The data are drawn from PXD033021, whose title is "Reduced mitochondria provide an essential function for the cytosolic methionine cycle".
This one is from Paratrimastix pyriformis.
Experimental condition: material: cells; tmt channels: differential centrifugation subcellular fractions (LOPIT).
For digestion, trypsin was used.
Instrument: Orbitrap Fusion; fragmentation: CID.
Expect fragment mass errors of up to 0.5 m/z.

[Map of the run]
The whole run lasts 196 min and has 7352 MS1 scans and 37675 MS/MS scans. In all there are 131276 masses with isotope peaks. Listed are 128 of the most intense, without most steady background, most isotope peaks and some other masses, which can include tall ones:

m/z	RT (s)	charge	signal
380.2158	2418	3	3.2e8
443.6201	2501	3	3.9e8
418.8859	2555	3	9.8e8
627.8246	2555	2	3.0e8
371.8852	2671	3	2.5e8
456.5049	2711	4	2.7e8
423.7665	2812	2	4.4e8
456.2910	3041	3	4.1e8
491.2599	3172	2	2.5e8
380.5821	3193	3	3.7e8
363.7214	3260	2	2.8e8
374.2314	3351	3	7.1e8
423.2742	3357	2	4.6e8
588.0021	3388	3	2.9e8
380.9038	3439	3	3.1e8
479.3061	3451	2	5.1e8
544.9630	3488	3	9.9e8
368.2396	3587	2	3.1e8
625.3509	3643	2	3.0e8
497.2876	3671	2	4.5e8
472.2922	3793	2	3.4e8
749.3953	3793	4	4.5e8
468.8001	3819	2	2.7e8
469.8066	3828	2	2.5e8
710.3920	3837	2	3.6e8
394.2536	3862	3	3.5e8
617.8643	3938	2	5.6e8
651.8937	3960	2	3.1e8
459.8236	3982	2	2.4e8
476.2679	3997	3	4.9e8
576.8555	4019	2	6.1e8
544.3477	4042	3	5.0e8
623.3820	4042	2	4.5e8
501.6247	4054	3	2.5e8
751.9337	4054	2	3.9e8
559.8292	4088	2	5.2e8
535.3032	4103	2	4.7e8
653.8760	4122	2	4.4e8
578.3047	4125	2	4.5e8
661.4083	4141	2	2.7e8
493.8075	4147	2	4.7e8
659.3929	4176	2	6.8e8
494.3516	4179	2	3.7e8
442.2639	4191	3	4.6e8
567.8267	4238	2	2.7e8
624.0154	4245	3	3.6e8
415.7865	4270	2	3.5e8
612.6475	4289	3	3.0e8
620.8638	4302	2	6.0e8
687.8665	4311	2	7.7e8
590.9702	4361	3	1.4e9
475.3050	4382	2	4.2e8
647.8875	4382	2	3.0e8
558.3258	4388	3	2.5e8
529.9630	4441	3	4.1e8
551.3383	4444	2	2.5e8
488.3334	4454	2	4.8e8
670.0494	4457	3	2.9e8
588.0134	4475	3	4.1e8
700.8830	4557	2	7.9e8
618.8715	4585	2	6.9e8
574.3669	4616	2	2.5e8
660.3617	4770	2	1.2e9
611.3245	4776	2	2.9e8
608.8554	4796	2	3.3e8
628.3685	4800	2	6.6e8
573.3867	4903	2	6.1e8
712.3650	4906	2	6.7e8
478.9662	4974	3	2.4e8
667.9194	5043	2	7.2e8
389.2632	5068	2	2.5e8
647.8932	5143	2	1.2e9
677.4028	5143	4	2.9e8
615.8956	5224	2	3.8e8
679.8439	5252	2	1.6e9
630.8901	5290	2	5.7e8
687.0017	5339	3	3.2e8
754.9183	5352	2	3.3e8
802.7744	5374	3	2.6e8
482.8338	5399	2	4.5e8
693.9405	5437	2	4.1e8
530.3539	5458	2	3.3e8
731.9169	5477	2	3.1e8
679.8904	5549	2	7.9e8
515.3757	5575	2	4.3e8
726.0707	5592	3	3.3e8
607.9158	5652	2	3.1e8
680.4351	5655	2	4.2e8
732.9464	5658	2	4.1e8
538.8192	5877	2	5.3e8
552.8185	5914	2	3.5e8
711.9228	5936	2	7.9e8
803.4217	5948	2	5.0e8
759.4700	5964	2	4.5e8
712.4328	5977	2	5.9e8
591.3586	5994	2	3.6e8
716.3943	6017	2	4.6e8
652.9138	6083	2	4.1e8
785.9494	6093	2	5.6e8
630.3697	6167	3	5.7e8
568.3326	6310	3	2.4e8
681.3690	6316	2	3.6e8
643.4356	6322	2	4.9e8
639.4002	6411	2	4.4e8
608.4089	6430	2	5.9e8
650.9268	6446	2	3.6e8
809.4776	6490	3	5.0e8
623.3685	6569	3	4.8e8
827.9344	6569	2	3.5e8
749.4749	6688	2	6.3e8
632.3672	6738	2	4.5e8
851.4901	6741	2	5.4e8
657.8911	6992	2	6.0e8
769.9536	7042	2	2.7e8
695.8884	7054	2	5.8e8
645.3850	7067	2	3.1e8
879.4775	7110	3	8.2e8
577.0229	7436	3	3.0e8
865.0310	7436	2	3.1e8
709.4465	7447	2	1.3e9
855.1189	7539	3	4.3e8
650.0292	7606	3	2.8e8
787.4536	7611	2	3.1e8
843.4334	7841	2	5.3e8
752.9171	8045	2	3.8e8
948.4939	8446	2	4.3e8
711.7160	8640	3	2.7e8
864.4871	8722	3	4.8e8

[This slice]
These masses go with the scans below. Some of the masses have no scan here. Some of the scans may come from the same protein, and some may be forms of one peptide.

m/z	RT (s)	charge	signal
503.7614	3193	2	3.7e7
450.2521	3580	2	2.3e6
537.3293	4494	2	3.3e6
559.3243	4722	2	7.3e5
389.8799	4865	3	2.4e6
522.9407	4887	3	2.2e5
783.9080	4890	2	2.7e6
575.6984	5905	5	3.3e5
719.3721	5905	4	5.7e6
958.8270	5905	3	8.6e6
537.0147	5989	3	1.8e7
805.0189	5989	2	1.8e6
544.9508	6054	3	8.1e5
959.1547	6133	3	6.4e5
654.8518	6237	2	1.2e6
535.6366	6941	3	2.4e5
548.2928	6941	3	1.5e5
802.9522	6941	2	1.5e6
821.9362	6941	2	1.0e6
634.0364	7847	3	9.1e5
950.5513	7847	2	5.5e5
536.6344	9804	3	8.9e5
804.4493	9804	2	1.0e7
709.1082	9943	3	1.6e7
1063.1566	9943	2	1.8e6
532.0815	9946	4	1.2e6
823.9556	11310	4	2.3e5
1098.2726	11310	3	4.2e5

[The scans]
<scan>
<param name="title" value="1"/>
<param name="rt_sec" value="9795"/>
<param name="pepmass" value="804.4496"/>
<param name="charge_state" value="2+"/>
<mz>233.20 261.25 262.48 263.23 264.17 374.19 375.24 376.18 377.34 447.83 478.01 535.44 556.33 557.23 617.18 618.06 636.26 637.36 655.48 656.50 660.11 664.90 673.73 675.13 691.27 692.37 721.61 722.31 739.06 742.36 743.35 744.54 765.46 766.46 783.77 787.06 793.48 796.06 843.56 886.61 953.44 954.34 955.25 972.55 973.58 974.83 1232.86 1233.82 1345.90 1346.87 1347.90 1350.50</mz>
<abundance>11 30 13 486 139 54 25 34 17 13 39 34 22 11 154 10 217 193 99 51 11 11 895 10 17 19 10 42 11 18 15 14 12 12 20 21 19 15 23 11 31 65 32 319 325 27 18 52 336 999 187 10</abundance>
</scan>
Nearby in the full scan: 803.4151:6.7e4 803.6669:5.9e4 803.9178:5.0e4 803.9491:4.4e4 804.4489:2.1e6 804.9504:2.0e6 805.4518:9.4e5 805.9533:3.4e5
Call: [+229.1629]-AAALVSTEPYLPF 0.99
Annotation: y2 (263.23); y3 (376.18); b4 (556.33); b4 13C (557.23); y5 (636.26); b5 (655.48); b5 13C (656.50); b7 (843.56); y8 (953.44); b8-H2O (954.34); b8-H2O 13C (955.25); b8 (972.55); b11 (1345.90)

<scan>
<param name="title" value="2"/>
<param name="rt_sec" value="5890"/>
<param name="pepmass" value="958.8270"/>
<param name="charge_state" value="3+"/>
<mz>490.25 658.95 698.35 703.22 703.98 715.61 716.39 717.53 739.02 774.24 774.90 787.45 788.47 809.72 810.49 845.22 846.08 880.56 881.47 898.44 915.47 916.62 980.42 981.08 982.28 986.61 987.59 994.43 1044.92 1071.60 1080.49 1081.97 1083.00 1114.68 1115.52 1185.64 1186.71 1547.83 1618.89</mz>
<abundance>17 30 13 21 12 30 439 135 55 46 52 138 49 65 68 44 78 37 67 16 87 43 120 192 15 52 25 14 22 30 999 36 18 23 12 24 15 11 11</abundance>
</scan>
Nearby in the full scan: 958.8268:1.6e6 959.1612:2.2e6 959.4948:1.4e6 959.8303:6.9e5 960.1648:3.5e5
Call: [+229.1629]-EYSAEAGGPATAAAAAAAQAQAPEGGK[+229.1629] 0.90
Annotation: b13++ (703.22); y5 (716.39); y5 13C (717.53); b14++ (739.02); b15++ (774.24); y6 (787.45); y6 13C (788.47); b6 (880.56); y7 (915.47); y7 13C (916.62); b20++ (980.42); y8 (986.61); y8 13C (987.59); b8 (994.43); b22++ (1080.49); y9 (1114.68); y9 13C (1115.52); y10 (1185.64); y10 13C (1186.71); b15 (1547.83)

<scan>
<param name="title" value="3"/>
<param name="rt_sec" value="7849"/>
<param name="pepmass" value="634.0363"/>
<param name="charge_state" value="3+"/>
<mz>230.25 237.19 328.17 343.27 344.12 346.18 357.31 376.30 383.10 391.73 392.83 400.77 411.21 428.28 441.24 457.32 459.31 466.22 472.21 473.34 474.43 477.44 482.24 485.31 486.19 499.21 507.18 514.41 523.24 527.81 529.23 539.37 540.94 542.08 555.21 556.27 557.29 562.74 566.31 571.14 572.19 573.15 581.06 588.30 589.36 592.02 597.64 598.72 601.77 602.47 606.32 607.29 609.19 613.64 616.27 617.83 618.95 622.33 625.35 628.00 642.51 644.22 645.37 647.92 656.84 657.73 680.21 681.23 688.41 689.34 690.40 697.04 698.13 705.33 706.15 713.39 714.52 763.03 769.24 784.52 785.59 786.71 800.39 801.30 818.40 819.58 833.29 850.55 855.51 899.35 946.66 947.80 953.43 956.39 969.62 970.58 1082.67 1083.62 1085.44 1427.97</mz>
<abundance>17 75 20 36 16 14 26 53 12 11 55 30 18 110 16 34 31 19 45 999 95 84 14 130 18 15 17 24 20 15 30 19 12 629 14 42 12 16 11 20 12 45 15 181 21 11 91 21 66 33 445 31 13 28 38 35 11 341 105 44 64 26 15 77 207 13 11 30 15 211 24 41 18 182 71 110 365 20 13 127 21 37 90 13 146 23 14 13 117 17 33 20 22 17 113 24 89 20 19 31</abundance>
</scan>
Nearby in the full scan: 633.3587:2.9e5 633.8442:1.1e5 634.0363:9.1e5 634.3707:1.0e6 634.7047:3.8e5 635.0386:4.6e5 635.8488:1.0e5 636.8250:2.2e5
Call: [+229.1629]-IWLAAANLETDPK[+229.1629] 0.99
Annotation: y2++ (237.19); b1 (343.27); y1 (376.30); b6++ (428.28); y6-H2O++ (457.32); y2 (473.34); y2 13C (474.43); b7++ (485.31); y7-H2O++ (514.41); b2 (529.23); b8++ (542.08); y3 (588.30); y3 13C (589.36); b9++ (606.32); b3-NH3 (625.35); b3 (642.51); b10-H2O++ (647.92); b10++ (656.84); y4 (689.34); y4 13C (690.40); b11-H2O++ (705.33); b4 (713.39); b11++ (714.52); b12++ (763.03); b5 (784.52); b5 13C (785.59); y5-H2O (800.39); y5-H2O 13C (801.30); y5 (818.40); y5 13C (819.58); b6 (855.51); b7 (969.62); b7 13C (970.58); b8 (1082.67); b8 13C (1083.62)

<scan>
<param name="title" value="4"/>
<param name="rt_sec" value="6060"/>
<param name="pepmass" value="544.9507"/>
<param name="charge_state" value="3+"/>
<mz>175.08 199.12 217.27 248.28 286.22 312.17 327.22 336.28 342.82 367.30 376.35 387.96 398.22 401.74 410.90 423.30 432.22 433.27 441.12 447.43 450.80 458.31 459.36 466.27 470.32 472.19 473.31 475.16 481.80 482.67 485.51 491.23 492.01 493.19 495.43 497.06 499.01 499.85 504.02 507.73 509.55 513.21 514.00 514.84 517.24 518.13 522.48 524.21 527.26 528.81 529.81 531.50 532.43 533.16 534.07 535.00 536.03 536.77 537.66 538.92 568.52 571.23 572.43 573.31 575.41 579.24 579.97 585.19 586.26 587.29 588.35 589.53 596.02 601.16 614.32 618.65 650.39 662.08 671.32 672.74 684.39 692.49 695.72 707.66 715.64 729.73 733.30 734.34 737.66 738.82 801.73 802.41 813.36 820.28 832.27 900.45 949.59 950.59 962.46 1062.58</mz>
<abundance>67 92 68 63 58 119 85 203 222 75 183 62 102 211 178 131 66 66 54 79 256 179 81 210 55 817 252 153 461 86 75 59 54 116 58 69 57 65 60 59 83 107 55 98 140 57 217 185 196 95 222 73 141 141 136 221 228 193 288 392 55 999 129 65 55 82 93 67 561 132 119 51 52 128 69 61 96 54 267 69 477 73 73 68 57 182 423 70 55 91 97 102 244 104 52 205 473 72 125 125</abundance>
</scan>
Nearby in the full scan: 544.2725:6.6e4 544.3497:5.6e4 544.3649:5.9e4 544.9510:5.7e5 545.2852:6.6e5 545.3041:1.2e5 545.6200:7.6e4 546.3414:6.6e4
Call: [+229.1629]-IDQFSELVC[+57.0215]HR 0.99
Annotation: y1 (175.08); y2 (312.17); y5++ (342.82); b5++ (410.90); y7++ (450.80); b2 (458.31); y3 (472.19); y3 13C (473.31); b6++ (475.16); y8++ (524.21); parent-H2O+++ (538.92); y4 (571.23); b3 (586.26); b3 13C (587.29); y5 (684.39); b10++ (729.73); b4 (733.30); b4 13C (734.34); y6 (813.36); b5 (820.28); y7 (900.45); b6 (949.59); b6 13C (950.59); b7 (1062.58)

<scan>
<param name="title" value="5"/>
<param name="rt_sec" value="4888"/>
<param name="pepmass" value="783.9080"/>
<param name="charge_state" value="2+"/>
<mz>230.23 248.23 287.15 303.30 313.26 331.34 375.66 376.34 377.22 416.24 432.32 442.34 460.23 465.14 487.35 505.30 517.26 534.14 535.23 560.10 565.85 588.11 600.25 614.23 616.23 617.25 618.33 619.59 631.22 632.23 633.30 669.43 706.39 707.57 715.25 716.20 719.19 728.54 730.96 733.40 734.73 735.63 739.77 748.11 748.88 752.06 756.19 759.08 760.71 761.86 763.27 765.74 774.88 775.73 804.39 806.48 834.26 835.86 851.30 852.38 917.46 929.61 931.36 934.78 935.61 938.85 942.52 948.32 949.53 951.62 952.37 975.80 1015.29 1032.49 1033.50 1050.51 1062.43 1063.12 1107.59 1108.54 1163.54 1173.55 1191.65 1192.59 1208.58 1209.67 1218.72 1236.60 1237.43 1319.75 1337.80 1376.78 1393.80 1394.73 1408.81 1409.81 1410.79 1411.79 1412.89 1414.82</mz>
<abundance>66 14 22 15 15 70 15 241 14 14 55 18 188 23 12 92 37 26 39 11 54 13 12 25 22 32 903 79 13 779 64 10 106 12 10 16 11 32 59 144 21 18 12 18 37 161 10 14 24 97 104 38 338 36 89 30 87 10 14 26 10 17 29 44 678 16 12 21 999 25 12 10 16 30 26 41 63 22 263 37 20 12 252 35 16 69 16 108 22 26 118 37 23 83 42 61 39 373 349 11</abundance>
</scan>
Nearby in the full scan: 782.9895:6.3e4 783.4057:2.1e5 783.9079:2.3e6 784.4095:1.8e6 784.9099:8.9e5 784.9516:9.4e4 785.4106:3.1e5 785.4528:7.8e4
Call: [+229.1629]-TEGDMADLEK[+229.1629] 0.99
Annotation: b1 (331.34); y1 (376.34); y1 13C (377.22); a2 (432.32); b2 (460.23); y2 (505.30); b3 (517.26); b4-H2O (614.23); y3 (618.33); b4 (632.23); b4 13C (633.30); y4 (733.40); b5 (763.27); parent-H2O++ (774.88); y5 (804.39); b6 (834.26); b7-H2O (931.36); y6 (935.61); b7 (949.53); y7-H2O (1032.49); y7 (1050.51); b8 (1062.43); y8 (1107.59); y8 13C (1108.54); a9 (1163.54); b9 (1191.65); b9 13C (1192.59); y9 (1236.60); y9 13C (1237.43)

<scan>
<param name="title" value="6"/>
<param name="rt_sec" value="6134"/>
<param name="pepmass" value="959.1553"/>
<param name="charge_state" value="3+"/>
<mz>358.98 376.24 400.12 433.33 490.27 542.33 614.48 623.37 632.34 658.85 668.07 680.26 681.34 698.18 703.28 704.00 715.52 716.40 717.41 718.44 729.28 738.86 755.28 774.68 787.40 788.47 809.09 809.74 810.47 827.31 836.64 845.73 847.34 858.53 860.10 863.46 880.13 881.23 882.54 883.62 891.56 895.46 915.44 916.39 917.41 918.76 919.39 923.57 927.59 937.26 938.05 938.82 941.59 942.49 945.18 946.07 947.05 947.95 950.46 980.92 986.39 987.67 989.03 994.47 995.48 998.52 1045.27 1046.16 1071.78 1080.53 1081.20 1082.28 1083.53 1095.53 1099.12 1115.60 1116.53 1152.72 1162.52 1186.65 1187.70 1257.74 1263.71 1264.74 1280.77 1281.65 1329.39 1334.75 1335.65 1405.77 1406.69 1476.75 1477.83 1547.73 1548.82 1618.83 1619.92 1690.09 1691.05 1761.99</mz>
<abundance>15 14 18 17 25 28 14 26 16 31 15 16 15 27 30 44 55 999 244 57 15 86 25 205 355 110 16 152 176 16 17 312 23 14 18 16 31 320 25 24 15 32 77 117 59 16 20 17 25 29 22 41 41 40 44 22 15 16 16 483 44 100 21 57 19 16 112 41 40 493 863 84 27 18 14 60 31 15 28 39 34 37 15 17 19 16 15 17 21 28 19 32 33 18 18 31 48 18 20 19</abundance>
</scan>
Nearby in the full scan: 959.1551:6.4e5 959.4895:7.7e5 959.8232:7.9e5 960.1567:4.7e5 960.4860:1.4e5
Compared with scan 2, the neutral mass is about 0.98 Da heavier. Shared peaks include that scan's b14++, b15, b15++, b20++, b22++, y5, y6 and y7.
Call: [+229.1629]-EYSAEAGGPATAAAAAAAQ[+0.9840]AQAPEGGK[+229.1629] 0.70; or [+229.1629]-EYSAEAGGPATAAAAAAAQAQ[+0.9840]APEGGK[+229.1629] 0.30
Annotation (best match): y3 (490.27); b13++ (703.28); y5 (716.40); y5 13C (717.41); b14++ (738.86); b15++ (774.68); y6 (787.40); y6 13C (788.47); b16++ (809.74); b17++ (845.73); b18++ (881.23); y7 (915.44); b7-H2O (919.39); y19++ (941.59); b20++ (980.92); b8 (994.47); b8 13C (995.48); b21++ (1045.27); b22++ (1080.53); y9 (1115.60); y9 13C (1116.53); b10 (1162.52); y10 (1186.65); y10 13C (1187.70); y11 (1257.74); b13 (1405.77); b13 13C (1406.69); b14 (1476.75); b14 13C (1477.83); b15 (1547.73); b15 13C (1548.82); b16 (1618.83)

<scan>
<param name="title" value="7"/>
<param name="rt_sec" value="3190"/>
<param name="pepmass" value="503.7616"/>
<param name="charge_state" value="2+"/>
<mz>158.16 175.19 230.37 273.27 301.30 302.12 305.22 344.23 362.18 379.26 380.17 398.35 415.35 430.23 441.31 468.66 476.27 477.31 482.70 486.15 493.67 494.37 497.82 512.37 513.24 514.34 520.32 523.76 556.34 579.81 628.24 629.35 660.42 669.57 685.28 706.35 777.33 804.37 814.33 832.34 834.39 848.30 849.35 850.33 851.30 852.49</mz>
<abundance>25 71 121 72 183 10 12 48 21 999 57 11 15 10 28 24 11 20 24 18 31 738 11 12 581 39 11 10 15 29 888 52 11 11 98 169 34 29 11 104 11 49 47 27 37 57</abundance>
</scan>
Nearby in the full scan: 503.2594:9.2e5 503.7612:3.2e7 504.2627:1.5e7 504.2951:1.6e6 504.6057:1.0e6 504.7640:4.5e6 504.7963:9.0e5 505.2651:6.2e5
Call: [+229.1629]-APDDGFR 0.99
Annotation: y1-NH3 (158.16); y1 (175.19); a1 (273.27); b1 (301.30); y3-NH3 (362.18); y3 (379.26); y4-NH3 (477.31); y4 (494.37); b3 (513.24); b3 13C (514.34); b4 (628.24); b4 13C (629.35); b5 (685.28); y6 (706.35); a6 (804.37); b6 (832.34)

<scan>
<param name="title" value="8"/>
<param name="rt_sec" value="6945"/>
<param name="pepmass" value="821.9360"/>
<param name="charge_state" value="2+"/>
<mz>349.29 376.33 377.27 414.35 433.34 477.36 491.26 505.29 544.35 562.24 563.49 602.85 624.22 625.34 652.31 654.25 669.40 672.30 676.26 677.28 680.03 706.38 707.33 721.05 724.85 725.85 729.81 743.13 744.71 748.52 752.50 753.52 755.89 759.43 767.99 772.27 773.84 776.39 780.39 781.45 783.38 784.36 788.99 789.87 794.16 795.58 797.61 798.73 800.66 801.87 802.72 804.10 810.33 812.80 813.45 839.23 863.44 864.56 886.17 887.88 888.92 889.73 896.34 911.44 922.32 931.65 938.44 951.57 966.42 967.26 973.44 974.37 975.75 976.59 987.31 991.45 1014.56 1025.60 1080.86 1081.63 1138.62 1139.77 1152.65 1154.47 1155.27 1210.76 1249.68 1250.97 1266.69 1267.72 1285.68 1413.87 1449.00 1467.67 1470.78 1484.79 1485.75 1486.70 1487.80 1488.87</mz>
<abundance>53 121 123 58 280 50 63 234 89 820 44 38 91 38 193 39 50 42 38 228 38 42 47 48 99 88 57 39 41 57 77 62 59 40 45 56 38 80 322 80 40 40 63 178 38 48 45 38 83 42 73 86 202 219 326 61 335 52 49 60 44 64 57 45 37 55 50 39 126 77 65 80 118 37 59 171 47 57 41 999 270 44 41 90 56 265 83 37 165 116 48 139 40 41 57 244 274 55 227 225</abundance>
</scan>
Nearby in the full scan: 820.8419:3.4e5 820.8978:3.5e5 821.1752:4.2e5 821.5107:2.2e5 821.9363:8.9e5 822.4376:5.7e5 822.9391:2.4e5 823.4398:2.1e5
Call: [+229.1629]-FQFQWDEGK[+229.1629] 0.99
Annotation: a1 (349.29); y1 (376.33); b1 (377.27); y2 (433.34); a2 (477.36); b2 (505.29); y3-H2O (544.35); y3 (562.24); a3 (624.22); b3 (652.31); y4 (677.28); b4 (780.39); b4 13C (781.45); parent-H2O++ (812.80); y5 (863.44); y5 13C (864.56); b5 (966.42); b5 13C (967.26); y6-H2O (973.44); y6-NH3 (974.37); y6 (991.45); b6 (1081.63); y7 (1138.62); y7 13C (1139.77); b7 (1210.76); b8-H2O or y8-NH3 (1249.68); y8 (1266.69)

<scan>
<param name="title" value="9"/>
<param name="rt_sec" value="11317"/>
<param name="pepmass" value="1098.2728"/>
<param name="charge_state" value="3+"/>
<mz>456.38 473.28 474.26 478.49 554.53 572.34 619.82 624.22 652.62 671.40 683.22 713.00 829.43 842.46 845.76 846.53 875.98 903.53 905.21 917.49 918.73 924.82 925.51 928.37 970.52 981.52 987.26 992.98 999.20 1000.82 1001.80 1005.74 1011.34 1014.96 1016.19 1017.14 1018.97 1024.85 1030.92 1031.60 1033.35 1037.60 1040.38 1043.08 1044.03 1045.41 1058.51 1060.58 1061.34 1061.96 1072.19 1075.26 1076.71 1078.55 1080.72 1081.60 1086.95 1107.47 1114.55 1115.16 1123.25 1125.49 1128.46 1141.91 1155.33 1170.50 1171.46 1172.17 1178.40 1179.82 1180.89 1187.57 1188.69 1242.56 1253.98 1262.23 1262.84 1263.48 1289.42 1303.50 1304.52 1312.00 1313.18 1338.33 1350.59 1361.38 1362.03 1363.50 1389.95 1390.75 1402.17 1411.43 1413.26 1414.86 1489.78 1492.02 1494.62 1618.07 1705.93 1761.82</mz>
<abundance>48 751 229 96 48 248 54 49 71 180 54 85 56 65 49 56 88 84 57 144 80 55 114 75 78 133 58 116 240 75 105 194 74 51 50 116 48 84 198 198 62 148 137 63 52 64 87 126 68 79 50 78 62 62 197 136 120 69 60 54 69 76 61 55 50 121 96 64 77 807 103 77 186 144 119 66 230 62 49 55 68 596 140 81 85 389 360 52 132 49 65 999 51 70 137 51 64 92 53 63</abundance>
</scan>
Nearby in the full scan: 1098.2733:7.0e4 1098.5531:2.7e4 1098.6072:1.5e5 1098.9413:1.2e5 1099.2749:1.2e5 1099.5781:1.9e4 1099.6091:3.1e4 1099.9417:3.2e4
Call: [+229.1629]-SLADMVTLDDVVESENLTTLFVVVPK[+229.1629] 0.90
Annotation: y2 (473.28); y2 13C (474.26); y3 (572.34); y4 (671.40); b6 (846.53); y6 or b15++ (917.49); b17++ (1030.92); b8 (1060.58); b20-H2O++ (1179.82); b20++ (1188.69); b21++ (1262.23); b22++ (1312.00); b23++ (1361.38)

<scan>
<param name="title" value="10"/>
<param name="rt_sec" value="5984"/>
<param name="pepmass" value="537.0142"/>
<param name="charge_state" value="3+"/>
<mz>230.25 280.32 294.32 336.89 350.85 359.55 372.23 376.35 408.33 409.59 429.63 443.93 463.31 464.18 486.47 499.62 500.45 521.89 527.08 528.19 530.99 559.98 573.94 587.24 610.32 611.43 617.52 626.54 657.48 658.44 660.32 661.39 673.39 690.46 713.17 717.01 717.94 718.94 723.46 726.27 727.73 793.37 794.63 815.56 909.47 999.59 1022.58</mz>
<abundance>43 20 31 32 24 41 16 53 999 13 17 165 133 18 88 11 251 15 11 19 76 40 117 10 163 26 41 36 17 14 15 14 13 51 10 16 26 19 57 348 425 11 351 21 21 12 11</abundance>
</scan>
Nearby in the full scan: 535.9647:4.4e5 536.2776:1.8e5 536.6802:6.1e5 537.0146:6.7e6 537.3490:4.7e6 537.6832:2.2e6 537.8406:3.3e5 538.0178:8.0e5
Call: [+229.1629]-K[+229.1629]LDALFSK[+229.1629] 0.99
Annotation: b1++ (294.32); b2++ (350.85); y1 (376.35); b3++ (408.33); b4++ (443.93); y2 (463.31); y2 13C (464.18); b5++ (500.45); parent-H2O+++ (530.99); b6++ (573.94); y3 (610.32); y3 13C (611.43); b7++ (617.52); y4 (723.46); y5 (794.63); b3 (815.56); y6 (909.47); y7 (1022.58)

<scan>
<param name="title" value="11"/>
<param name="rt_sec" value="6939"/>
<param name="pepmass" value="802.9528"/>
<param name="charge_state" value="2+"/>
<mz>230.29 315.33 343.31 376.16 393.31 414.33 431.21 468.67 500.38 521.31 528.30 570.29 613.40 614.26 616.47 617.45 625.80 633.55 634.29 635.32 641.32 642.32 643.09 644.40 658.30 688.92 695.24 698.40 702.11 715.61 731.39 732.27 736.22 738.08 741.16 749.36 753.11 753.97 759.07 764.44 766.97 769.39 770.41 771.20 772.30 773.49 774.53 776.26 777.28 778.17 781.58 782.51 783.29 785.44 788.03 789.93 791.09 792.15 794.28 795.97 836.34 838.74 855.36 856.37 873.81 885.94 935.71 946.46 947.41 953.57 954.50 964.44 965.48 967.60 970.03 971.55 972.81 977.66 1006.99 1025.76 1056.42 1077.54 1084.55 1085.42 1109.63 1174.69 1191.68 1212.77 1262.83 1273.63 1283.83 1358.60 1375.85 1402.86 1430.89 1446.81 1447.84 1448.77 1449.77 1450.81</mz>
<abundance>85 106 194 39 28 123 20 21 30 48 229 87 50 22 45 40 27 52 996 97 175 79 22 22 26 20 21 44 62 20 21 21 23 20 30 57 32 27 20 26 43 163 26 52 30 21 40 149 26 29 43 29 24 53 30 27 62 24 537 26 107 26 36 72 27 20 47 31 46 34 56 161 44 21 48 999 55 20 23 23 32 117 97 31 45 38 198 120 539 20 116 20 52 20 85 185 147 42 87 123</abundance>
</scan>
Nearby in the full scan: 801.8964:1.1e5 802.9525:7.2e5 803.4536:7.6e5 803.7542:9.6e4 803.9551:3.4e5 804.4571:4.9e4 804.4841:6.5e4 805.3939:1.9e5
Call: [+229.1629]-IANLQSDIQAFR 0.99
Annotation: a1 (315.33); b1 (343.31); y3-NH3 (376.16); y3 (393.31); b2 (414.33); a3 (500.38); y4 (521.31); b3 (528.30); a4 (613.40); y5 (634.29); y5 13C (635.32); b4 (641.32); b4 13C (642.32); y6-H2O (731.39); y6-NH3 (732.27); y6 (749.36); b5 (769.39); b5 13C (770.41); parent-H2O++ (794.28); y7 (836.34); b6 (856.37); y8-H2O (946.46); y8-NH3 (947.41); b7-H2O (953.57); b7-NH3 (954.50); y8 (964.44); y8 13C (965.48); b7 (971.55); y9 (1077.54); b8 (1084.55); b8 13C (1085.42); y10 (1191.68); b9 (1212.77); y11 (1262.83); b10 (1283.83); b11 (1430.89)

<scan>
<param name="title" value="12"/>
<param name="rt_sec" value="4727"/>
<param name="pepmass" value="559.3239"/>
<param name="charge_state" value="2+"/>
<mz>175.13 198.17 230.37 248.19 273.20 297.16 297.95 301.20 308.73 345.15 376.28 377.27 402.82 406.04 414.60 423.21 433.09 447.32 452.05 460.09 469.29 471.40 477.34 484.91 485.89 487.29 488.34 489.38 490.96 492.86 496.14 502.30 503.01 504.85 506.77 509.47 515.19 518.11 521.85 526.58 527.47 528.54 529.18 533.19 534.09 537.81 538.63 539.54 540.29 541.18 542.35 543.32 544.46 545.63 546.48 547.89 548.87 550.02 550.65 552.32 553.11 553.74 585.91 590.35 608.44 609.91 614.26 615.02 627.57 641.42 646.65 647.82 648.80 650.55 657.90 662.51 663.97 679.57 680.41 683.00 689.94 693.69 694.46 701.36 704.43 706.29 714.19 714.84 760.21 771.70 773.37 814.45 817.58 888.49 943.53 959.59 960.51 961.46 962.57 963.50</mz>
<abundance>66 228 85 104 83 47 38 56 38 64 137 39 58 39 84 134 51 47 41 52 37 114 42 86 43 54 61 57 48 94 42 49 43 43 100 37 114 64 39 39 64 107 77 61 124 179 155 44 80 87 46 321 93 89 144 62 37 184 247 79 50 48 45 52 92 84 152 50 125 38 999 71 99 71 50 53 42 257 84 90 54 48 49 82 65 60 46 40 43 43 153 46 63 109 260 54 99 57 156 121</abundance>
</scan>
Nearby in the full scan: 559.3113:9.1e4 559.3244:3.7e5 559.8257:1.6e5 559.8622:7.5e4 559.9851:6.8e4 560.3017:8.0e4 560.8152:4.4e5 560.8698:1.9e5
Call: not identified

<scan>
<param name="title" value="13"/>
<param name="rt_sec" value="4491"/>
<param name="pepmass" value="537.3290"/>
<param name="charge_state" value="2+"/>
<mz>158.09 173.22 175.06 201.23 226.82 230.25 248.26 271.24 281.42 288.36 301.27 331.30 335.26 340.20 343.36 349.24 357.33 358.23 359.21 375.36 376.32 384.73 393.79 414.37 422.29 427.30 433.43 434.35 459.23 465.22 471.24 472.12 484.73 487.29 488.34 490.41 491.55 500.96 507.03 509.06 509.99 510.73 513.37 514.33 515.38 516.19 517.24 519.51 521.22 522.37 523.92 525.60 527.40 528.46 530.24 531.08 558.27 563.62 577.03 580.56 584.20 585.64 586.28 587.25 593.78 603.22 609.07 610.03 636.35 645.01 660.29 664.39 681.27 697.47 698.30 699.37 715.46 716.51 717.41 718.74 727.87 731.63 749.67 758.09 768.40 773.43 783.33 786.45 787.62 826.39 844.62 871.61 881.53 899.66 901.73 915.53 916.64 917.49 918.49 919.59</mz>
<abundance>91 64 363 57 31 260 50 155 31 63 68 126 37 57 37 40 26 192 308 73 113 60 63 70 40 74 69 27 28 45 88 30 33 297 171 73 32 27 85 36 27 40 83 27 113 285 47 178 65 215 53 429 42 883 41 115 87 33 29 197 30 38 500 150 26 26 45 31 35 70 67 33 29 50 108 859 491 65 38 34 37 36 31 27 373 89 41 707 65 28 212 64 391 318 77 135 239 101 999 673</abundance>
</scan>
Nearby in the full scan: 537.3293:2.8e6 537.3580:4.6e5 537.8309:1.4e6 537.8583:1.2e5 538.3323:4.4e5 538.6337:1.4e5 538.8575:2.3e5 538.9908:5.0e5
Call: [+229.1629]-EQVLSLR 0.90
Annotation: y1-NH3 (158.09); y1 (175.06); y2-NH3 (271.24); a1 (331.30); y3-NH3 or y6++ (358.23); b1 (359.21); y3 (375.36); a2 (459.23); y4-NH3 (471.24); y4-NH3 13C (472.12); b2 (487.29); y4 (488.34); parent-H2O++ (528.46); a3 (558.27); b3 (586.28); b3 13C (587.25); y6-H2O (697.47); b4 (699.37); y6 (715.46); y6 13C (716.51); b5-H2O (768.40); b5 (786.45); b5 13C (787.62); b6-H2O (881.53); b6 (899.66)

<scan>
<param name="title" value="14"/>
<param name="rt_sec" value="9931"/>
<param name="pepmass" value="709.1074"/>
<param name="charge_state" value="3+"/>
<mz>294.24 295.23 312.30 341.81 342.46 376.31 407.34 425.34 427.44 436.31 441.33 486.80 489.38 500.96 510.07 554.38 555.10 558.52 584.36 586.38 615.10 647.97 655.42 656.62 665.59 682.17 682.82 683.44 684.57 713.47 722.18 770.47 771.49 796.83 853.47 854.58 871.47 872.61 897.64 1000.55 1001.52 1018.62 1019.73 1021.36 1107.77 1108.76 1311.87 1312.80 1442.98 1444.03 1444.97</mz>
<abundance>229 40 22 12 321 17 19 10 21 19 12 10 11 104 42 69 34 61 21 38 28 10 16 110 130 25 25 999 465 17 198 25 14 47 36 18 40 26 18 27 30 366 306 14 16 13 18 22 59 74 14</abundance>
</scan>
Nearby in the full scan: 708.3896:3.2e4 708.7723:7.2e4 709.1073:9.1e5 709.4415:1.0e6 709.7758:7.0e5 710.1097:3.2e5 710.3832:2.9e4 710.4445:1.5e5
Call: [+229.1629]-IAGLADTFPITLPPLK[+229.1629] 0.99
Annotation: y4++ (342.46); y1 (376.31); y2 (489.38); b8-H2O++ (500.96); b8++ (510.07); y8++ (554.38); b9++ (558.52); b4 (584.36); y3 (586.38); b10++ (615.10); b5 (655.42); b11-H2O++ (656.62); b11++ (665.59); y4 (683.44); y4 13C (684.57); b12++ (722.18); b6 (770.47); b6 13C (771.49); b7-H2O (853.47); b7-H2O 13C (854.58); b7 (871.47); b7 13C (872.61); y6 (897.64); b8-H2O (1000.55); b8 (1018.62); y8 (1107.77); y8 13C (1108.76); b12 (1442.98)

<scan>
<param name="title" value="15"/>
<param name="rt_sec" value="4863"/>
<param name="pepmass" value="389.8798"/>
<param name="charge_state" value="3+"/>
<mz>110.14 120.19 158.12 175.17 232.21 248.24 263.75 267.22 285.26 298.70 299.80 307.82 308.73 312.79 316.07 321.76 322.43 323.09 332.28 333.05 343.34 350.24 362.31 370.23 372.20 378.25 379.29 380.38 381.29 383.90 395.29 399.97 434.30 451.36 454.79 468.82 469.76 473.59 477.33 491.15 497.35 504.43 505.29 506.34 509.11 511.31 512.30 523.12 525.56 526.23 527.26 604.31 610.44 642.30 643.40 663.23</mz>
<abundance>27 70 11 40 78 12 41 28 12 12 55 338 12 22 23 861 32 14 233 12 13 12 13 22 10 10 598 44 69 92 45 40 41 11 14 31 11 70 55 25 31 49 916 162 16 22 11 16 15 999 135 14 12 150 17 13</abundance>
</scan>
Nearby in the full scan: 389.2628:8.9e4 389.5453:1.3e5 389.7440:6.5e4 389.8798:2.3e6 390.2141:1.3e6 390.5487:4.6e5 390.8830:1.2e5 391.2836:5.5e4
Call: [+229.1629]-FGAHFFGR 0.99
Annotation: imm. H (110.14); imm. F (120.19); y1 (175.17); y2 (232.21); y4++ (263.75); b4++ (321.76); y5++ (332.28); y3 (379.29); y3 13C (380.38); parent-H2O+++ (383.90); b5++ (395.29); b2 (434.30); b6++ (468.82); a3 (477.33); b7++ (497.35); b3 (505.29); b3 13C (506.34); y4 (526.23); y4 13C (527.26); b4 (642.30); b4 13C (643.40)

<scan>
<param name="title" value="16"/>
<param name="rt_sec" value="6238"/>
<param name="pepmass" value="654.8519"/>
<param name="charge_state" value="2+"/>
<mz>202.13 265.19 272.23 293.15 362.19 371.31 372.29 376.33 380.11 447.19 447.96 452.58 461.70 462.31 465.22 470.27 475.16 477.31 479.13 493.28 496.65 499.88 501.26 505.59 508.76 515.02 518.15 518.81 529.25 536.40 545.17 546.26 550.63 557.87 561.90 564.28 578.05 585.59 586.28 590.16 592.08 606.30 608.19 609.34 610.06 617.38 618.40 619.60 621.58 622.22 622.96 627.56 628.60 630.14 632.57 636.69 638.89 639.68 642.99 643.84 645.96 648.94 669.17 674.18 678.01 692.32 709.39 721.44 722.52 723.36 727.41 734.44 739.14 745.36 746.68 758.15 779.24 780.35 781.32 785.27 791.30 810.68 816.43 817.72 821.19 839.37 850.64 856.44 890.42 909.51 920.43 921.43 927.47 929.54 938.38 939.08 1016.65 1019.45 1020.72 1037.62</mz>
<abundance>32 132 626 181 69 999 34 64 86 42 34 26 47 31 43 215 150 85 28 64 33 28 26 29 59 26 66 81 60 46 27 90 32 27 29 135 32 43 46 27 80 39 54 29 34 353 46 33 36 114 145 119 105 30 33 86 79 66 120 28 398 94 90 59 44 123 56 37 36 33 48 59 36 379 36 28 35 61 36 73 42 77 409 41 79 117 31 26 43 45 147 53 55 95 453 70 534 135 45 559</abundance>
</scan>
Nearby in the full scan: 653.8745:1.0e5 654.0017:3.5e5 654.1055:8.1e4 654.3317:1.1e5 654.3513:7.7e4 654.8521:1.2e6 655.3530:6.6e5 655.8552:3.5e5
Call: YESLAQFVVPR 0.99
Annotation: a2 (265.19); y2 (272.23); b2 (293.15); b3-H2O (362.19); y3 (371.31); y3 13C (372.29); b3 (380.11); y4 (470.27); b4-H2O (475.16); b4 (493.28); b5-H2O (546.26); b5 (564.28); y5 (617.38); y5 13C (618.40); parent-H2O++ (645.96); b6 (692.32); y6 (745.36); y7 (816.43); b7 (839.37); b8-H2O (920.43); y8 (929.54); b8 (938.38); y9 (1016.65); b9-H2O (1019.45); b9 (1037.62)

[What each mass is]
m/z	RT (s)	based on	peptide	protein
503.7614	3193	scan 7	[+229.1629]-APDDGFR	V-type proton ATPase subunit C (A0ABQ8USQ3)
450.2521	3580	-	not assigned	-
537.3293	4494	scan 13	[+229.1629]-EQVLSLR	Pre-mRNA-processing factor 6 (A0ABQ8U8E7)
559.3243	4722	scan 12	not assigned	-
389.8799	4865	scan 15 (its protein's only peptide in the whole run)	[+229.1629]-FGAHFFGR	ATPase AAA-type core domain-containing protein (A0ABQ8UF68) (rests on one peptide)
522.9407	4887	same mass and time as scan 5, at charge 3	[+229.1629]-TEGDMADLEK[+229.1629]	Pre-mRNA-processing factor 6 (A0ABQ8U8E7)
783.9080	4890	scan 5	[+229.1629]-TEGDMADLEK[+229.1629]	Pre-mRNA-processing factor 6 (A0ABQ8U8E7)
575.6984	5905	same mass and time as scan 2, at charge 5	[+229.1629]-EYSAEAGGPATAAAAAAAQAQAPEGGK[+229.1629]	V-type proton ATPase subunit C (A0ABQ8USQ3)
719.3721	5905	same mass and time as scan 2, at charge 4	[+229.1629]-EYSAEAGGPATAAAAAAAQAQAPEGGK[+229.1629]	V-type proton ATPase subunit C (A0ABQ8USQ3)
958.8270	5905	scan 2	[+229.1629]-EYSAEAGGPATAAAAAAAQAQAPEGGK[+229.1629]	V-type proton ATPase subunit C (A0ABQ8USQ3)
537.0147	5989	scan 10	[+229.1629]-K[+229.1629]LDALFSK[+229.1629]	V-type proton ATPase subunit C (A0ABQ8USQ3)
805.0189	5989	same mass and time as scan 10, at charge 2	[+229.1629]-K[+229.1629]LDALFSK[+229.1629]	V-type proton ATPase subunit C (A0ABQ8USQ3)
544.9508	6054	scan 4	[+229.1629]-IDQFSELVC[+57.0215]HR	V-type proton ATPase subunit C (A0ABQ8USQ3)
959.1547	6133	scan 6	[+229.1629]-EYSAEAGGPATAAAAAAAQ[+0.9840]AQAPEGGK[+229.1629] (site uncertain)	V-type proton ATPase subunit C (A0ABQ8USQ3)
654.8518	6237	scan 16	YESLAQFVVPR	V-type proton ATPase subunit C (A0ABQ8USQ3)
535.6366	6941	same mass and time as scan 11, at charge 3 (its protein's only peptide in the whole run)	[+229.1629]-IANLQSDIQAFR	VASt domain-containing protein (A0ABQ8UN80) (rests on one peptide)
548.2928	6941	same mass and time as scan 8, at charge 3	[+229.1629]-FQFQWDEGK[+229.1629]	V-type proton ATPase subunit C (A0ABQ8USQ3)
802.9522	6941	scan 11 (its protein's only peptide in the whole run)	[+229.1629]-IANLQSDIQAFR	VASt domain-containing protein (A0ABQ8UN80) (rests on one peptide)
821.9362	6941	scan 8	[+229.1629]-FQFQWDEGK[+229.1629]	V-type proton ATPase subunit C (A0ABQ8USQ3)
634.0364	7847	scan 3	[+229.1629]-IWLAAANLETDPK[+229.1629]	Pre-mRNA-processing factor 6 (A0ABQ8U8E7)
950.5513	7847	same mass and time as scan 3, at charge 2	[+229.1629]-IWLAAANLETDPK[+229.1629]	Pre-mRNA-processing factor 6 (A0ABQ8U8E7)
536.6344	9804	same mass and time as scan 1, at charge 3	[+229.1629]-AAALVSTEPYLPF	V-type proton ATPase subunit C (A0ABQ8USQ3)
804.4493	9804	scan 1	[+229.1629]-AAALVSTEPYLPF	V-type proton ATPase subunit C (A0ABQ8USQ3)
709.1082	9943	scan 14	[+229.1629]-IAGLADTFPITLPPLK[+229.1629]	V-type proton ATPase subunit C (A0ABQ8USQ3)
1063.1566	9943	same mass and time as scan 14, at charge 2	[+229.1629]-IAGLADTFPITLPPLK[+229.1629]	V-type proton ATPase subunit C (A0ABQ8USQ3)
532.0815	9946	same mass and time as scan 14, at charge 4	[+229.1629]-IAGLADTFPITLPPLK[+229.1629]	V-type proton ATPase subunit C (A0ABQ8USQ3)
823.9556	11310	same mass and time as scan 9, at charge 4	[+229.1629]-SLADMVTLDDVVESENLTTLFVVVPK[+229.1629]	V-type proton ATPase subunit C (A0ABQ8USQ3)
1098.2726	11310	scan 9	[+229.1629]-SLADMVTLDDVVESENLTTLFVVVPK[+229.1629]	V-type proton ATPase subunit C (A0ABQ8USQ3)

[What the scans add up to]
- Scans 1, 2, 4, 6, 7, 8, 9, 10, 14 and 16: 9 peptides of V-type proton ATPase subunit C (PAPYR_2569, A0ABQ8USQ3). These scans cover residues 14-20, 26-41, 58-68, 95-103, 158-183, 193-203, 259-266 and 330-369 of its 385 residues.
- Scans 3, 5 and 13: 3 peptides of Pre-mRNA-processing factor 6 (PAPYR_10088, A0ABQ8U8E7). These scans cover residues 207-213, 243-252 and 334-346 of its 373 residues.